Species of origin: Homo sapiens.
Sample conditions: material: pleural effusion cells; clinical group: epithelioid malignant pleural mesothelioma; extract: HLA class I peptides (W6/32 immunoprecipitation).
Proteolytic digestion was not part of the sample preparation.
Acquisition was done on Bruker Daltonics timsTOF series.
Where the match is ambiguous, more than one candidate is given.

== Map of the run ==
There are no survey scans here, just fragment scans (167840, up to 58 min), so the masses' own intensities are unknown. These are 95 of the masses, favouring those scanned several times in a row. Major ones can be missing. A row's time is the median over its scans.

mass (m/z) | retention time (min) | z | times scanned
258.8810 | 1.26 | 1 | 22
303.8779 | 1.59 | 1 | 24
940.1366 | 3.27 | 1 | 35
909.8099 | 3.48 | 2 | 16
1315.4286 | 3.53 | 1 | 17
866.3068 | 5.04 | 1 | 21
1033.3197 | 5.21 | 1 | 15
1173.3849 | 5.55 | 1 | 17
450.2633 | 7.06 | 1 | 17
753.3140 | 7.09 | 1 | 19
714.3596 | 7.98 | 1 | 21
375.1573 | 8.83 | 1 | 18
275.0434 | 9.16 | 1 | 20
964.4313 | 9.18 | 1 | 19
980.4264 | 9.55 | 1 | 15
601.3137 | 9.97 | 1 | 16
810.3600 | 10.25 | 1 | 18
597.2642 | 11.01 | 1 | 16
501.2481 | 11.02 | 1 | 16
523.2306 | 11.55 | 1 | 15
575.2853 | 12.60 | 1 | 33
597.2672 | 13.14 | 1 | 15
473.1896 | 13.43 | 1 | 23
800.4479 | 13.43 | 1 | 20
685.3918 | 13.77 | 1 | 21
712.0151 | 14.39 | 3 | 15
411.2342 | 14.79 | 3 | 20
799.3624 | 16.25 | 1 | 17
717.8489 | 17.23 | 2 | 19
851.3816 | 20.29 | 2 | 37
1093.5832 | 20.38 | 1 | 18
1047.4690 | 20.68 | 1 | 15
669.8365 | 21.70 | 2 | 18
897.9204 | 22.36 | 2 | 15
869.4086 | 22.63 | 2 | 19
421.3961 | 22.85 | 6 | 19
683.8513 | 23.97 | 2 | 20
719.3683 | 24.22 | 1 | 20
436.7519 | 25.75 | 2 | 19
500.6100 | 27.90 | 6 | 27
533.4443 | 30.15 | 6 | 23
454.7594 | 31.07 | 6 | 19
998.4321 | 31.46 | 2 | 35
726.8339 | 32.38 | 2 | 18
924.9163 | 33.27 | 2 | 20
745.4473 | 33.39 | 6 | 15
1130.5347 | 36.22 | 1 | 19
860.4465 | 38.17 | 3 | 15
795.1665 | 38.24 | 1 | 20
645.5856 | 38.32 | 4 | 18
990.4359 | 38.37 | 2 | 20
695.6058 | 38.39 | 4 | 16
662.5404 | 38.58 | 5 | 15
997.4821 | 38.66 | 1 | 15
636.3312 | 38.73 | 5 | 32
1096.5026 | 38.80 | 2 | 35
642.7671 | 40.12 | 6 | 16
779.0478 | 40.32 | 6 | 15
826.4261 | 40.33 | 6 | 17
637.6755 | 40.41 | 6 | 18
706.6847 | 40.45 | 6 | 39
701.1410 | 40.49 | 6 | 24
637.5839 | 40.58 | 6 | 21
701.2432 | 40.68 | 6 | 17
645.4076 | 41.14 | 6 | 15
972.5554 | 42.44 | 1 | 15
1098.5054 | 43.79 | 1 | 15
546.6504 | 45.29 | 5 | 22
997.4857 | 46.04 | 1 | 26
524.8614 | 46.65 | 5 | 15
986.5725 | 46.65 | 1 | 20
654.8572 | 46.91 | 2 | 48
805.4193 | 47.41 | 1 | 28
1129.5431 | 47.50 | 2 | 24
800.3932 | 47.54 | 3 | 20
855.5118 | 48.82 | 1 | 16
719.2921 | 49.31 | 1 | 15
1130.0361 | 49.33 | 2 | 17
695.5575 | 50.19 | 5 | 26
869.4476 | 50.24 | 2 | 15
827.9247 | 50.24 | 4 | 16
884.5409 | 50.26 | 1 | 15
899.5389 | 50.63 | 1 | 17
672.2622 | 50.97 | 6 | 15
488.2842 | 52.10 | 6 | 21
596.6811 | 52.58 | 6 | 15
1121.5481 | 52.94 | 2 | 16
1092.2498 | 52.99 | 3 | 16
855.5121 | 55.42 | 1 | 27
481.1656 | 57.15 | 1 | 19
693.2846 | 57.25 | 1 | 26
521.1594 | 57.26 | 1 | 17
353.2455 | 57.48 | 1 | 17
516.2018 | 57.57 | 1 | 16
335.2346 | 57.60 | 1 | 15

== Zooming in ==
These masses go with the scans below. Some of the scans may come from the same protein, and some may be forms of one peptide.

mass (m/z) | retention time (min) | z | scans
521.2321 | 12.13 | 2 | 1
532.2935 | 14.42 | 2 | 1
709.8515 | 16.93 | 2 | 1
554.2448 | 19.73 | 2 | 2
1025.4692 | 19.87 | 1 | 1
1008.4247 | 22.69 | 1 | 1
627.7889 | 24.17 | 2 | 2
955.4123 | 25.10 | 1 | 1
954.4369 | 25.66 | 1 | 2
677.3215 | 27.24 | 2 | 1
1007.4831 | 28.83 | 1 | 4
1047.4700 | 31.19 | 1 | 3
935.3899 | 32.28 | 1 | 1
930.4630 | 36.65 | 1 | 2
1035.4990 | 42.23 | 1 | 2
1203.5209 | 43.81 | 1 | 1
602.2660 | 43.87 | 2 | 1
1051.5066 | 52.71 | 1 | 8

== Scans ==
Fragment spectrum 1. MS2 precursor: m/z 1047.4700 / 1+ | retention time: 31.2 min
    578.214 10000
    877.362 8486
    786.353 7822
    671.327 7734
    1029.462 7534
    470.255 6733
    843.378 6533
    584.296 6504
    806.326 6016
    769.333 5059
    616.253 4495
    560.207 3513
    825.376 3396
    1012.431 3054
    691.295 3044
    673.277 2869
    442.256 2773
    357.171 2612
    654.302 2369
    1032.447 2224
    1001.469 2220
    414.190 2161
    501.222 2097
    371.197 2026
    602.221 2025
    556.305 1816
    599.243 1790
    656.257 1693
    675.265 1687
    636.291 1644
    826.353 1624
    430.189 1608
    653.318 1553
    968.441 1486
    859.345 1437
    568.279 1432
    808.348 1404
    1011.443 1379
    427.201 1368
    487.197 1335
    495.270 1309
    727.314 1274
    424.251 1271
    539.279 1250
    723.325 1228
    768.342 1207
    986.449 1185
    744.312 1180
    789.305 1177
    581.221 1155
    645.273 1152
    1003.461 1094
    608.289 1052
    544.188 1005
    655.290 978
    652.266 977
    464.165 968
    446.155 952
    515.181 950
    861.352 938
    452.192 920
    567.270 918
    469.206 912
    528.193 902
Matches: {"AVADLNSDGW": 0.99}
Peak assignments: 578.21 -> y5; 691.30 -> y6; 806.33 -> y7; 877.36 -> y8; 357.17 -> b4; 470.26 -> b5; 584.30 -> b6; 671.33 -> b7; 786.35 -> b8; 843.38 -> b9; 446.16 -> y4-H2O; 560.21 -> y5-H2O; 859.35 -> y8-H2O; 567.27 -> b6-NH3; 653.32 -> b7-H2O; 654.30 -> b7-NH3; 768.34 -> b8-H2O; 769.33 -> b8-NH3; 826.35 -> b9-NH3; 442.26 -> a5; 556.31 -> a6; 414.19 -> ADLN internal; 430.19 -> DLNS internal

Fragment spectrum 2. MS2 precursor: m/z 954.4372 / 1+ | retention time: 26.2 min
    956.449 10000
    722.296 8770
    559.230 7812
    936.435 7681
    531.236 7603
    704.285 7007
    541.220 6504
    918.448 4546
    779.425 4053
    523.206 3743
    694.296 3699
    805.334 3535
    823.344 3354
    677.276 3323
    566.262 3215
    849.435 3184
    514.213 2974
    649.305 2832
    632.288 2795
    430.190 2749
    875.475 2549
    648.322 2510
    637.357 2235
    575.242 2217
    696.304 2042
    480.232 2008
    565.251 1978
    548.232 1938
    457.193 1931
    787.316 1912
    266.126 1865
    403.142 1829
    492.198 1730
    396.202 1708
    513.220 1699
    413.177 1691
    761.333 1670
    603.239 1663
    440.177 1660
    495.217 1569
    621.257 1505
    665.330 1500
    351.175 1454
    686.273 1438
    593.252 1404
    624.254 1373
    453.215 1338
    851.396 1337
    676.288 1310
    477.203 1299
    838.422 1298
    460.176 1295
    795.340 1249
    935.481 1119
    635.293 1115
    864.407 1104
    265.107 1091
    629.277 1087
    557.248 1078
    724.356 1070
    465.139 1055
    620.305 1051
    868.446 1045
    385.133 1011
Matches: {"TEGDGVYTL": 0.99}
Peak assignments: 396.20 -> y3; 724.36 -> y7; 403.14 -> b4; 460.18 -> b5; 559.23 -> b6; 722.30 -> b7; 823.34 -> b8; 649.31 -> y6-H2O; 385.13 -> b4-H2O; 541.22 -> b6-H2O; 704.29 -> b7-H2O; 805.33 -> b8-H2O; 531.24 -> a6; 694.30 -> a7; 795.34 -> a8; 936.44 -> p-H2O

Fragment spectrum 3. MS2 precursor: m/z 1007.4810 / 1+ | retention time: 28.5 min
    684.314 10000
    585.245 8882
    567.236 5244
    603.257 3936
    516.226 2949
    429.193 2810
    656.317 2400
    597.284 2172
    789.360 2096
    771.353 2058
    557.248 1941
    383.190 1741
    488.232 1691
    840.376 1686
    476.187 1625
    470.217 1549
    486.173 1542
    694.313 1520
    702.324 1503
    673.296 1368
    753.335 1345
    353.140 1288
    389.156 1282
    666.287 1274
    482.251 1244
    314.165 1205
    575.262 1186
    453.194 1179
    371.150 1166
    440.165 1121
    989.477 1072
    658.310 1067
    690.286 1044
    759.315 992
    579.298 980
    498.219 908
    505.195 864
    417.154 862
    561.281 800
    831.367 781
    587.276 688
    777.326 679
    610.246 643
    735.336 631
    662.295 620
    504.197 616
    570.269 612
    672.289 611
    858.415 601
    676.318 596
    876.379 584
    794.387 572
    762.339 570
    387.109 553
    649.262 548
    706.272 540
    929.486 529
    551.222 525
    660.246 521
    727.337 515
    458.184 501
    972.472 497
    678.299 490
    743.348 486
Matches: {"DVVDSSVSSL": 0.99}
Peak assignments: 579.30 -> y6; 694.31 -> y7; 314.17 -> b3; 429.19 -> b4; 516.23 -> b5; 603.26 -> b6; 702.32 -> b7; 789.36 -> b8; 876.38 -> b9; 561.28 -> y6-H2O; 676.32 -> y7-H2O; 498.22 -> b5-H2O; 585.25 -> b6-H2O; 684.31 -> b7-H2O; 771.35 -> b8-H2O; 488.23 -> a5; 575.26 -> a6; 989.48 -> p-H2O

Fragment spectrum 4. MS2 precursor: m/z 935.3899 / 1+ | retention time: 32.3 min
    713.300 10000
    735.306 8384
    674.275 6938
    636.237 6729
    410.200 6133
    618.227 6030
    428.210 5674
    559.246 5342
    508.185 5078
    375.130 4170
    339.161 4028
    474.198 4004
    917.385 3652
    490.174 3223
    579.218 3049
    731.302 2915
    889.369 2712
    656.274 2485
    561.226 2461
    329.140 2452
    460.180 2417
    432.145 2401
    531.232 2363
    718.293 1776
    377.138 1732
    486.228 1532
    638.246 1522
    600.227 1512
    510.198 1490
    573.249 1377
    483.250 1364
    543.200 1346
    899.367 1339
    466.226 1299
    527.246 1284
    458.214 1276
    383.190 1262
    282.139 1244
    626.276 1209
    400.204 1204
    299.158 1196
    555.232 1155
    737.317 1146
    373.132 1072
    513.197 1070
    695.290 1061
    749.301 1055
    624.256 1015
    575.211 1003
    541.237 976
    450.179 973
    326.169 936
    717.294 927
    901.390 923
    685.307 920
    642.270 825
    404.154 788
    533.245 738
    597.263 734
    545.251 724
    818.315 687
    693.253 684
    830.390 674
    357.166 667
Matches: {"EAVGAMDGW": 0.99}
Peak assignments: 377.14 -> y3; 508.19 -> y4; 579.22 -> y5; 636.24 -> y6; 735.31 -> y7; 357.17 -> b4; 428.21 -> b5; 559.25 -> b6; 674.28 -> b7; 731.30 -> b8; 490.17 -> y4-H2O; 618.23 -> y6-H2O; 717.29 -> y7-H2O; 339.16 -> b4-H2O; 410.20 -> b5-H2O; 541.24 -> b6-H2O; 656.27 -> b7-H2O; 713.30 -> b8-H2O; 917.39 -> p-H2O; 375.13 -> GAMD internal

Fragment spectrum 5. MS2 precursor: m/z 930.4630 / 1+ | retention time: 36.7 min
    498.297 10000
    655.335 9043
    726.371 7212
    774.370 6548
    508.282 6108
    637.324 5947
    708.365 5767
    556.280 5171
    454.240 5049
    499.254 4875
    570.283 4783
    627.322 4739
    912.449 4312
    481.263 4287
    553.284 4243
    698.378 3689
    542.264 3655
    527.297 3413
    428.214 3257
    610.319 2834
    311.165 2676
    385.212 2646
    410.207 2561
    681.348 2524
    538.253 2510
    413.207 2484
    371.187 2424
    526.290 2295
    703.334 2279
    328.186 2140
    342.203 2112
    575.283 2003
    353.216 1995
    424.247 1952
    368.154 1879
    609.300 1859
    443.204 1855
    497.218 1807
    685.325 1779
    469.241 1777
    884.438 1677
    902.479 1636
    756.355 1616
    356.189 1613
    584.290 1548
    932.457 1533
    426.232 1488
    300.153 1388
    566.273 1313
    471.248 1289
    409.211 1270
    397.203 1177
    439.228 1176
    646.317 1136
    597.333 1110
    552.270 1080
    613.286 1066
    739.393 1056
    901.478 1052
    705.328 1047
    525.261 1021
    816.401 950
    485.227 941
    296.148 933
Matches: {"GVAGAGLEAW": 0.99}
Peak assignments: 646.32 -> y6; 703.33 -> y7; 774.37 -> y8; 356.19 -> b5; 413.21 -> b6; 526.29 -> b7; 655.34 -> b8; 726.37 -> b9; 685.33 -> y7-H2O; 756.36 -> y8-H2O; 508.28 -> b7-H2O; 637.32 -> b8-H2O; 708.37 -> b9-H2O; 385.21 -> a6; 498.30 -> a7; 698.38 -> a9; 912.45 -> p-H2O; 300.15 -> GLE internal; 371.19 -> AGLE internal

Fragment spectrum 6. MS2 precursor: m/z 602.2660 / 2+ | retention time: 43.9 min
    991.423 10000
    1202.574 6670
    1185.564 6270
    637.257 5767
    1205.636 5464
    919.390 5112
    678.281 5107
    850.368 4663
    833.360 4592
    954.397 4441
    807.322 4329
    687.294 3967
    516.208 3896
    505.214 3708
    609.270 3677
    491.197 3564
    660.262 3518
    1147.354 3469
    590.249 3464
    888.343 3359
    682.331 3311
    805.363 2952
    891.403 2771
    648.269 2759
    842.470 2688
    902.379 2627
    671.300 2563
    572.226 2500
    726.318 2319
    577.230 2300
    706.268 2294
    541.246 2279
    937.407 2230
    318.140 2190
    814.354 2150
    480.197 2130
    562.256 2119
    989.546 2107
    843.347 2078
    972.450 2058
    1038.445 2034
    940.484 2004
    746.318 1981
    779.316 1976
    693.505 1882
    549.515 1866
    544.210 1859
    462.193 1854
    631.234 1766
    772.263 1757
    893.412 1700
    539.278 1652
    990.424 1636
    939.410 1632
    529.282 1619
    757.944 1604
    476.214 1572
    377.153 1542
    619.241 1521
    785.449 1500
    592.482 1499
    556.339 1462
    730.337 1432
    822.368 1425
Matches: {"NVFGDGPYSTF": 0.99}
Peak assignments: 671.30 -> y6; 843.35 -> y8; 990.42 -> y9; 590.25 -> b6; 687.29 -> b7; 850.37 -> b8; 937.41 -> b9; 1038.45 -> b10; 516.21 -> b5-NH3; 572.23 -> b6-H2O; 833.36 -> b8-NH3; 919.39 -> b9-H2O; 562.26 -> a6; 822.37 -> a8; 318.14 -> GPY internal

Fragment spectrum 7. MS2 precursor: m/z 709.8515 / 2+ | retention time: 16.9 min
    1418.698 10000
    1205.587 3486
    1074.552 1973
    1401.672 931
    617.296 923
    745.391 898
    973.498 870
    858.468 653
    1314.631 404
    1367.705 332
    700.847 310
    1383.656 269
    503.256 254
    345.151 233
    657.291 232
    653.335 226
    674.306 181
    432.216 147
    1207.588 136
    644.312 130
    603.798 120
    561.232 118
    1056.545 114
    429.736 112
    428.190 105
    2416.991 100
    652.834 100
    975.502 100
Matches: {"NVMTDLKNAQER": 0.99}
Peak assignments: 432.22 -> y3; 503.26 -> y4; 617.30 -> y5; 745.39 -> y6; 858.47 -> y7; 429.74 -> y7(2+); 973.50 -> y8; 1074.55 -> y9; 1205.59 -> y10; 652.83 -> y11(2+); 345.15 -> b3; 561.23 -> b5; 674.31 -> b6; 1056.55 -> y9-H2O; 644.31 -> y11-NH3(2+); 428.19 -> b4-H2O; 657.29 -> b6-NH3; 700.85 -> p-H2O(2+); 1418.70 -> p

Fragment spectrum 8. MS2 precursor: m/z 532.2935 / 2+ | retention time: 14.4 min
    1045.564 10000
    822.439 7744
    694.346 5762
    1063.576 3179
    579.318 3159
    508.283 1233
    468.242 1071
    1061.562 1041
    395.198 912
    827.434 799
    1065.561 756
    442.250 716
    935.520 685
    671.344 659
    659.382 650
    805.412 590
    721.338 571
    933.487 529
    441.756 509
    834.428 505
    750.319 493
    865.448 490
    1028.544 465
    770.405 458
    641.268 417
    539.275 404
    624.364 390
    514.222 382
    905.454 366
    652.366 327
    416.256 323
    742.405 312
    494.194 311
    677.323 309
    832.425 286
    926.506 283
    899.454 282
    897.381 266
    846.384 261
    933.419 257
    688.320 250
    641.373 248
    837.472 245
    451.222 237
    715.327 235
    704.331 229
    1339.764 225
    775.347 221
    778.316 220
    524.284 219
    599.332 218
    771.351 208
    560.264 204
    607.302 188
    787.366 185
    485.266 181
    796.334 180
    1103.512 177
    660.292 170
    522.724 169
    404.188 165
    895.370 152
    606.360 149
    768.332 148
Matches: {"QIKDAIGRY": 0.99}
Peak assignments: 395.20 -> y3; 508.28 -> y4; 579.32 -> y5; 694.35 -> y6; 822.44 -> y7; 935.52 -> y8; 485.27 -> b4; 441.76 -> b8(2+); 677.32 -> y6-NH3; 805.41 -> y7-NH3; 468.24 -> b4-NH3; 539.28 -> b5-NH3; 1063.58 -> p

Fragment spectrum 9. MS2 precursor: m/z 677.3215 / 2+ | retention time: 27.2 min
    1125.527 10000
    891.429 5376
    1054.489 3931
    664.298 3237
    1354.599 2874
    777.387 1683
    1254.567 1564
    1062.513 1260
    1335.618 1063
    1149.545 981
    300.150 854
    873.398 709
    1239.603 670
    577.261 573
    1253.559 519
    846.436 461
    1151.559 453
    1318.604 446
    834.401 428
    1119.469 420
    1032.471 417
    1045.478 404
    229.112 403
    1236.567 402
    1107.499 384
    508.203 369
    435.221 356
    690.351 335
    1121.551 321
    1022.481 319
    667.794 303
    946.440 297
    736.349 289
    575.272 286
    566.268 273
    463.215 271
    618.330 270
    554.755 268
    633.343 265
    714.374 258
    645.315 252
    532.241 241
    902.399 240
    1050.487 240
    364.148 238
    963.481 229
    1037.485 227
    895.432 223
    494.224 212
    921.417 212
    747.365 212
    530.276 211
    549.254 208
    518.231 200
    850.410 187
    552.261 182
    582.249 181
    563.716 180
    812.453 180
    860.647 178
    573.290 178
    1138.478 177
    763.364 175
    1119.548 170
Matches: {"VEAYNIRTDSW": 0.99}
Peak assignments: 508.20 -> y4; 664.30 -> y5; 777.39 -> y6; 891.43 -> y7; 1054.49 -> y8; 1125.53 -> y9; 1254.57 -> y10; 229.11 -> b2; 300.15 -> b3; 463.22 -> b4; 577.26 -> b5; 690.35 -> b6; 846.44 -> b7; 1062.51 -> b9; 1149.55 -> b10; 575.27 -> b10(2+); 873.40 -> y7-H2O; 1037.49 -> y8-NH3; 1107.50 -> y9-H2O; 554.76 -> y9-NH3(2+); 1236.57 -> y10-H2O; 1045.48 -> b9-NH3; 566.27 -> b10-H2O(2+); 435.22 -> a4; 1121.55 -> a10; 364.15 -> EAY internal

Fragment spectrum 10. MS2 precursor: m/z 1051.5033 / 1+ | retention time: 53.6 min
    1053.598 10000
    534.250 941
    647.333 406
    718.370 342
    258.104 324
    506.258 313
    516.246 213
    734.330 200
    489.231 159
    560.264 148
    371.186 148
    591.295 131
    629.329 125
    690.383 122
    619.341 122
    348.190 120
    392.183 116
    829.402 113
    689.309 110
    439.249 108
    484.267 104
Matches: {"DAALYLAEW": 0.99}
Peak assignments: 258.10 -> b3; 371.19 -> b4; 534.25 -> b5; 647.33 -> b6; 718.37 -> b7; 629.33 -> b6-H2O; 829.40 -> b8-H2O; 506.26 -> a5; 619.34 -> a6; 690.38 -> a7

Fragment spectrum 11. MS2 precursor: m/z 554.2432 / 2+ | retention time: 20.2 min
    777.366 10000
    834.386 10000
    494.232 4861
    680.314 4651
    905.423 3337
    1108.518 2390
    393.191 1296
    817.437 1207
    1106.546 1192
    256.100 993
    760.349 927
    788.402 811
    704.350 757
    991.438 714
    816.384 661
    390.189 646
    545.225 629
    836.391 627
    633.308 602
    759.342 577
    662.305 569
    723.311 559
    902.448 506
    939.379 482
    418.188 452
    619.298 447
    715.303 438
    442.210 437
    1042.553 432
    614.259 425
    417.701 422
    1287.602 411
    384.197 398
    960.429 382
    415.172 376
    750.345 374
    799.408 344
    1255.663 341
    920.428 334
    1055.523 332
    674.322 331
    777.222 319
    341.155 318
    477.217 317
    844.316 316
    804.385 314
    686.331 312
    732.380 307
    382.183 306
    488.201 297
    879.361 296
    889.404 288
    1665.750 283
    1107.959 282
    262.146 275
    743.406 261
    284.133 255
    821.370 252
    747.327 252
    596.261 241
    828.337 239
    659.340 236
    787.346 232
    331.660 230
Matches: {"DSAGPWTMSR": 0.99}
Peak assignments: 262.15 -> y2; 393.19 -> y3; 494.23 -> y4; 680.31 -> y5; 777.37 -> y6; 834.39 -> y7; 417.70 -> y7(2+); 905.42 -> y8; 614.26 -> b6; 715.30 -> b7; 477.22 -> y4-NH3; 662.31 -> y5-H2O; 331.66 -> y5-H2O(2+); 759.34 -> y6-H2O; 760.35 -> y6-NH3; 816.38 -> y7-H2O; 256.10 -> b3-H2O; 596.26 -> b6-H2O; 828.34 -> b8-H2O; 545.23 -> p-H2O(2+); 284.13 -> PW internal; 341.16 -> GPW internal; 442.21 -> GPWT internal

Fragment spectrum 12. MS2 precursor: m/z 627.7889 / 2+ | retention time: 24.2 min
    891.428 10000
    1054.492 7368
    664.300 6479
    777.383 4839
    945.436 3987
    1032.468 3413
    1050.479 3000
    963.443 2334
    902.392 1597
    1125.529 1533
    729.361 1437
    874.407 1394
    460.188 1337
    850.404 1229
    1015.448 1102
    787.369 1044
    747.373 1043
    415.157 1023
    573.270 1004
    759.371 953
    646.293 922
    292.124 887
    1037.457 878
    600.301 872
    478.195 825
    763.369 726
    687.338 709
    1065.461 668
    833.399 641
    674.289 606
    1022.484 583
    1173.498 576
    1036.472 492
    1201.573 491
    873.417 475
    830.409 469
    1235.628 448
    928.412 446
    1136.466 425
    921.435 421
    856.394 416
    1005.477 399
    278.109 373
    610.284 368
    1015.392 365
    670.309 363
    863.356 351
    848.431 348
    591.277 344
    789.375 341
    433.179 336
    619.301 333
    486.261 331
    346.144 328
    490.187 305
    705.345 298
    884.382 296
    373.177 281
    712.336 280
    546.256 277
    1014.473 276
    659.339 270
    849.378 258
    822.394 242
Compared with scan 9, this peptide measures about 99.07 Da lighter. Shared peaks include scan 9's y5, y6, y7, y8 and y9. Moved by the same mass: that scan's b5 to 478.20 (b4 here), b6 to 591.28 (b5 here), b7 to 747.37 (b6 here), b9 to 963.44 (b8 here), b10 to 1050.48 (b9 here).
Matches: {"EAYNIRTDSW": 0.99}
Peak assignments: 292.12 -> y2; 664.30 -> y5; 777.38 -> y6; 891.43 -> y7; 1054.49 -> y8; 1125.53 -> y9; 478.20 -> b4; 591.28 -> b5; 747.37 -> b6; 848.43 -> b7; 963.44 -> b8; 1050.48 -> b9; 490.19 -> y4-H2O; 646.29 -> y5-H2O; 759.37 -> y6-H2O; 873.42 -> y7-H2O; 874.41 -> y7-NH3; 1036.47 -> y8-H2O; 1037.46 -> y8-NH3; 346.14 -> b3-H2O; 460.19 -> b4-H2O; 573.27 -> b5-H2O; 729.36 -> b6-H2O; 830.41 -> b7-H2O; 945.44 -> b8-H2O; 1032.47 -> b9-H2O; 1022.48 -> a9; 278.11 -> YN internal; 373.18 -> RTD internal; 486.26 -> IRTD internal

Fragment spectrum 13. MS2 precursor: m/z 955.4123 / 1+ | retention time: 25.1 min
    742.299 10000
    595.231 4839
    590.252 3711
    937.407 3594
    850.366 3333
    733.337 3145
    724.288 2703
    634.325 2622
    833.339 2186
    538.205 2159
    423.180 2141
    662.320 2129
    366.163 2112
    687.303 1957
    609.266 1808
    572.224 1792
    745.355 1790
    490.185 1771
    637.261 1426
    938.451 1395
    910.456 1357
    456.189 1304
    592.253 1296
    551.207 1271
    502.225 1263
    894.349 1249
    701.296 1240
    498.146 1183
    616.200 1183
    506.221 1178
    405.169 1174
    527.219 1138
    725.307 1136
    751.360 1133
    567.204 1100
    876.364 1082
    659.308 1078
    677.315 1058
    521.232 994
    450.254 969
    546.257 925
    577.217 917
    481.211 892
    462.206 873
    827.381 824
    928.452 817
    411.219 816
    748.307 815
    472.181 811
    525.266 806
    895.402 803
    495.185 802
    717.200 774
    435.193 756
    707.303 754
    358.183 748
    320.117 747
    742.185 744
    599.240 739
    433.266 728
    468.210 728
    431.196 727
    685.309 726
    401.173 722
Compared with scan 6, this peptide measures about 248.11 Da lighter. Recurring here: that scan's b6, b7 and b8. Moved by the same mass: that scan's y6 to 423.18 (y4 here), y8 to 595.23 (y6 here), y9 to 742.30 (y7 here).
Matches: {"NVFGDGPYS": 0.99}
Peak assignments: 366.16 -> y3; 423.18 -> y4; 538.21 -> y5; 595.23 -> y6; 742.30 -> y7; 590.25 -> b6; 687.30 -> b7; 850.37 -> b8; 405.17 -> y4-H2O; 577.22 -> y6-H2O; 724.29 -> y7-H2O; 833.34 -> b8-NH3; 659.31 -> a7; 320.12 -> FGD internal

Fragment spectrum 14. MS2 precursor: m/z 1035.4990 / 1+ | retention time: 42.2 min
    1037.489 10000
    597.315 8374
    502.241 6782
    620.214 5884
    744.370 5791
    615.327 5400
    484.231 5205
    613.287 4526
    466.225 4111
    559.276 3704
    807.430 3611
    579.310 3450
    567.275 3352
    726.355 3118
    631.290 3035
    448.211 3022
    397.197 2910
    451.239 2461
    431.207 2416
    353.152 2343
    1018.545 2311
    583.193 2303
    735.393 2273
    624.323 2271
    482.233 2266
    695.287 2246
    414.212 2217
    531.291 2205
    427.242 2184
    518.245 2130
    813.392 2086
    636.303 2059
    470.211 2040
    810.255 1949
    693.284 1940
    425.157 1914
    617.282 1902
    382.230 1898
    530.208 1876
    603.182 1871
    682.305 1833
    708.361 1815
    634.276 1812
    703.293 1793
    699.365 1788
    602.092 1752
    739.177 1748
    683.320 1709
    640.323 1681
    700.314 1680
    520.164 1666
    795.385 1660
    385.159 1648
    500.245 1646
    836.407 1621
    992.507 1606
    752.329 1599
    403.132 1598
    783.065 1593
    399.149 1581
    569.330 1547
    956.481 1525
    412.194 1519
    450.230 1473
Matches: {"EALSTLESW": 0.90}
Peak assignments: 502.24 -> b5; 615.33 -> b6; 744.37 -> b7; 617.28 -> y5-H2O; 484.23 -> b5-H2O; 597.32 -> b6-H2O; 726.36 -> b7-H2O; 813.39 -> b8-H2O; 431.21 -> STLE internal

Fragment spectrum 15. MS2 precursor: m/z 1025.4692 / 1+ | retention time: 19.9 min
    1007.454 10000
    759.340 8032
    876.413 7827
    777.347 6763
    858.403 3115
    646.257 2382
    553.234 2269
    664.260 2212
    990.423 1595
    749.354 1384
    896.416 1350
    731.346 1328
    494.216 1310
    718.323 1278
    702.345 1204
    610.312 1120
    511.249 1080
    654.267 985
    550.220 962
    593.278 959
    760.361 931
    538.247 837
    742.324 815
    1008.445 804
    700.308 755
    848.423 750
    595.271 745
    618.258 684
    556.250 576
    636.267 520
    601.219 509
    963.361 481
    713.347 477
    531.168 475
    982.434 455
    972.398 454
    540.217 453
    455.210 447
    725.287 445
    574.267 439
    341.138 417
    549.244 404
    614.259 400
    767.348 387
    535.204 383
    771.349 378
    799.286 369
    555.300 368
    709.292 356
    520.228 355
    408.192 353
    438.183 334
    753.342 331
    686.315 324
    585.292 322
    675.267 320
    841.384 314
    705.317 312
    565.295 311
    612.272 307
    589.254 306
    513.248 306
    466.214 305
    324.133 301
Matches: {"EHGPENIVM": 0.99}
Peak assignments: 702.35 -> y6; 896.42 -> y8; 324.13 -> b3; 550.22 -> b5; 664.26 -> b6; 777.35 -> b7; 876.41 -> b8; 742.32 -> y7-NH3; 646.26 -> b6-H2O; 759.34 -> b7-H2O; 858.40 -> b8-H2O; 636.27 -> a6; 749.35 -> a7; 848.42 -> a8; 1007.45 -> p-H2O; 1008.45 -> p-NH3; 341.14 -> PEN internal

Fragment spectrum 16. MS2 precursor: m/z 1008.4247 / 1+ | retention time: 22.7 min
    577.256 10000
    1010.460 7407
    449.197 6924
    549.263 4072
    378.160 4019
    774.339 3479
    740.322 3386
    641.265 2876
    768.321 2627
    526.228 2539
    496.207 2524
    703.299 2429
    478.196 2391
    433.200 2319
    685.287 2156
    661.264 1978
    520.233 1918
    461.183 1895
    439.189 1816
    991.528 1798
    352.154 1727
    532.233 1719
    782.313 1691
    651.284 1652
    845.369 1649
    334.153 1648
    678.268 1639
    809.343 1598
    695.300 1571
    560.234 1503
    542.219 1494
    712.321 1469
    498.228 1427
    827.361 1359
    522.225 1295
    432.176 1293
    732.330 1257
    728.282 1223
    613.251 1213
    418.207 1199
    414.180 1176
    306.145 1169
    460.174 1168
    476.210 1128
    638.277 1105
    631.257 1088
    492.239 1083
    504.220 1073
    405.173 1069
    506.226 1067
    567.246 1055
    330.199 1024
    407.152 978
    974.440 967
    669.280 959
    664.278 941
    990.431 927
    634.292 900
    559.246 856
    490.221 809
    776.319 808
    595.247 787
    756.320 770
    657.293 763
Matches: {"DVYAAGYSY": 0.99}
Peak assignments: 432.18 -> y3; 560.23 -> y5; 631.26 -> y6; 378.16 -> b3; 449.20 -> b4; 520.23 -> b5; 577.26 -> b6; 740.32 -> b7; 827.36 -> b8; 542.22 -> y5-H2O; 613.25 -> y6-H2O; 776.32 -> y7-H2O; 559.25 -> b6-H2O; 809.34 -> b8-H2O; 492.24 -> a5; 549.26 -> a6; 712.32 -> a7; 990.43 -> p-H2O; 306.15 -> YAA internal
Apparently also in the isolation window: FQEADSPTL (1+, m/z 1007.46): 330.20 -> y3; 405.17 -> b3; 476.21 -> b4; 678.27 -> b6; 732.33 -> y7

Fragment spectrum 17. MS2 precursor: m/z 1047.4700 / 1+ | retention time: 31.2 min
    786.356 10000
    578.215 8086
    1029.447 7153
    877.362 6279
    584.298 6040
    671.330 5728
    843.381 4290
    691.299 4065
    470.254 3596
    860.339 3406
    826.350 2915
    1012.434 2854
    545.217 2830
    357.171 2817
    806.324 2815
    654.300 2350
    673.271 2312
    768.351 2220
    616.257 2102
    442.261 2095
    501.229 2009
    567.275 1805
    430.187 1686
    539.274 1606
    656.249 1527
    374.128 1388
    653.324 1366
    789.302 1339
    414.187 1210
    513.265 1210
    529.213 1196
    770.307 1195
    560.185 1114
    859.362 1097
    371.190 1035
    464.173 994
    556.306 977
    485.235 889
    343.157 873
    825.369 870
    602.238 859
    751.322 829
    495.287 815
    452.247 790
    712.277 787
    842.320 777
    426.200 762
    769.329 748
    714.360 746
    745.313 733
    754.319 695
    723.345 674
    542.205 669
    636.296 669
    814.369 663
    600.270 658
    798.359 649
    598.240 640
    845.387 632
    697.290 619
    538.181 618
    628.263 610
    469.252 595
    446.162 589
The same precursor as scan 1 and at about the same time. The peaks in common include that scan's b6, b7, b8, b9, y5, y6, y7 and y8.
Matches: {"AVADLNSDGW": 0.99}
Peak assignments: 464.17 -> y4; 578.22 -> y5; 691.30 -> y6; 806.32 -> y7; 877.36 -> y8; 357.17 -> b4; 470.25 -> b5; 584.30 -> b6; 671.33 -> b7; 786.36 -> b8; 843.38 -> b9; 446.16 -> y4-H2O; 789.30 -> y7-NH3; 860.34 -> y8-NH3; 452.25 -> b5-H2O; 567.28 -> b6-NH3; 653.32 -> b7-H2O; 654.30 -> b7-NH3; 768.35 -> b8-H2O; 769.33 -> b8-NH3; 825.37 -> b9-H2O; 826.35 -> b9-NH3; 442.26 -> a5; 556.31 -> a6; 1029.45 -> p-H2O; 343.16 -> DLN internal; 374.13 -> NSDG internal; 430.19 -> DLNS internal

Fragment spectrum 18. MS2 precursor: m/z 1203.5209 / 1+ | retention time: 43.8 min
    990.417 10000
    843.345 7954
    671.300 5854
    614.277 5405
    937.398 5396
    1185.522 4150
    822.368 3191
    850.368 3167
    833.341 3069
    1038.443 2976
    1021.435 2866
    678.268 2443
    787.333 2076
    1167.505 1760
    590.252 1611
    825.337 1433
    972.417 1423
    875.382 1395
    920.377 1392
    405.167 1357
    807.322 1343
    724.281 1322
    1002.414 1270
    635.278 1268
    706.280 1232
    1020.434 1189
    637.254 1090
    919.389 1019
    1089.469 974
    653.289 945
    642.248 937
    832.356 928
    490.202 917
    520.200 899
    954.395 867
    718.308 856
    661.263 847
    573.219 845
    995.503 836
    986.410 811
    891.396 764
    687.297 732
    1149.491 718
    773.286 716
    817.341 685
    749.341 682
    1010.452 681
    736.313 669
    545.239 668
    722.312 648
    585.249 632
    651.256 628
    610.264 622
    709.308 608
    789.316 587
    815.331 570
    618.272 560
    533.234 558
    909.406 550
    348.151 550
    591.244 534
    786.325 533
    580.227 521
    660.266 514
Same neutral mass as scan 6, at another charge and at about the same time. Recurring here: that scan's b6, b7, b8, b9, b10, y6, y8 and y9.
Matches: {"NVFGDGPYSTF": 0.99}
Peak assignments: 614.28 -> y5; 671.30 -> y6; 786.33 -> y7; 843.35 -> y8; 990.42 -> y9; 1089.47 -> y10; 533.23 -> b5; 590.25 -> b6; 687.30 -> b7; 850.37 -> b8; 937.40 -> b9; 1038.44 -> b10; 653.29 -> y6-H2O; 825.34 -> y8-H2O; 573.22 -> b6-NH3; 832.36 -> b8-H2O; 833.34 -> b8-NH3; 919.39 -> b9-H2O; 920.38 -> b9-NH3; 1020.43 -> b10-H2O; 822.37 -> a8; 909.41 -> a9; 1010.45 -> a10; 1185.52 -> p-H2O; 348.15 -> PYS internal; 405.17 -> GPYS internal

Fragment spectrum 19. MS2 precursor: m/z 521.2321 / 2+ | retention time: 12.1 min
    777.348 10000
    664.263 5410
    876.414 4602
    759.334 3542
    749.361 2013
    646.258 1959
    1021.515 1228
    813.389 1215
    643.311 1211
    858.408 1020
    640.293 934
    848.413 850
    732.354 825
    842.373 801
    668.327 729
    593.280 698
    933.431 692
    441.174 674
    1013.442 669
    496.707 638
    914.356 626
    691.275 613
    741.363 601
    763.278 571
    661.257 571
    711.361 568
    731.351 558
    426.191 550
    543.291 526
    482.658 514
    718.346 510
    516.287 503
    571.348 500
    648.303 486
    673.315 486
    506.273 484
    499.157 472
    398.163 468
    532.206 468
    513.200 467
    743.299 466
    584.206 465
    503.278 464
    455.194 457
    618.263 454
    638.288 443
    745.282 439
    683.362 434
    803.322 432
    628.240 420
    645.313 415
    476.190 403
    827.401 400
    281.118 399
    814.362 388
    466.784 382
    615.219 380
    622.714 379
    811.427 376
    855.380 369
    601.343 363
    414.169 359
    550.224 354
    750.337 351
Compared with scan 15, this peptide measures about 15.99 Da heavier. Recurring here: that scan's b5, b6, b7 and b8. Moved by the same mass: scan 15's y6 to 718.35.
Matches: {"EHGPENIVM[+15.9949]": 0.99}
Peak assignments: 718.35 -> y6; 550.22 -> b5; 664.26 -> b6; 777.35 -> b7; 876.41 -> b8; 711.36 -> y7-CH4SO; 532.21 -> b5-H2O; 646.26 -> b6-H2O; 759.33 -> b7-H2O; 858.41 -> b8-H2O; 749.36 -> a7; 848.41 -> a8; 398.16 -> GPEN internal

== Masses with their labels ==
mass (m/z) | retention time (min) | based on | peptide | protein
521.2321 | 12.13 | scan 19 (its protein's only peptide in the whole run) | EHGPENIVM[+15.9949] | RAB31 (rests on one peptide)
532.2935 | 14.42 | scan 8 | QIKDAIGRY | TARS1
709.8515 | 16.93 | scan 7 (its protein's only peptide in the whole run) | NVMTDLKNAQER | TMEM18 (rests on one peptide)
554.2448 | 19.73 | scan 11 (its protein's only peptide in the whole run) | DSAGPWTMSR | MAN2B1 (rests on one peptide)
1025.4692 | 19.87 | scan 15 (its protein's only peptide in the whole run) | EHGPENIVM | RAB31 (rests on one peptide)
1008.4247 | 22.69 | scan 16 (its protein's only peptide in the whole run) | DVYAAGYSY | PITX1 (rests on one peptide)
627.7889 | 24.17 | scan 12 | EAYNIRTDSW | KLHL12
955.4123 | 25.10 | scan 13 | NVFGDGPYS | ODF2
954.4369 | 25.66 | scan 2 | TEGDGVYTL | HP (or a close relative)
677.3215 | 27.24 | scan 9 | VEAYNIRTDSW | KLHL12
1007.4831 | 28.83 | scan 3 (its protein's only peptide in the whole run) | DVVDSSVSSL | MYO9A (rests on one peptide)
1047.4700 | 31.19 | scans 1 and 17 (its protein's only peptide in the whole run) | AVADLNSDGW | ITGA7 (rests on one peptide)
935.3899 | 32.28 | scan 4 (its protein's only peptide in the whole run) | EAVGAMDGW | TRIM52 (rests on one peptide)
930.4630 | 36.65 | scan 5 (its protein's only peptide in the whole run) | GVAGAGLEAW | TUG1 (rests on one peptide)
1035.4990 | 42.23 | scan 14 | EALSTLESW | ODF2
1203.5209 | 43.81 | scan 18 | NVFGDGPYSTF | ODF2
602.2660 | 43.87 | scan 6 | NVFGDGPYSTF | ODF2
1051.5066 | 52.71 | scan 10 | DAALYLAEW | EEF2KMT (or a close relative)

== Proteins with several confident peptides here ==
- Scans 6, 13, 14 and 18: 3 peptides of Outer dense fiber protein 2 (ODF2, Q5BJF6). These scans cover residues 436-444 and 806-816 of its 829 residues.
- Scans 9 and 12: 2 peptides of Kelch-like protein 12 (KLHL12, Q53G59). These scans cover residues 490-500 of its 568 residues.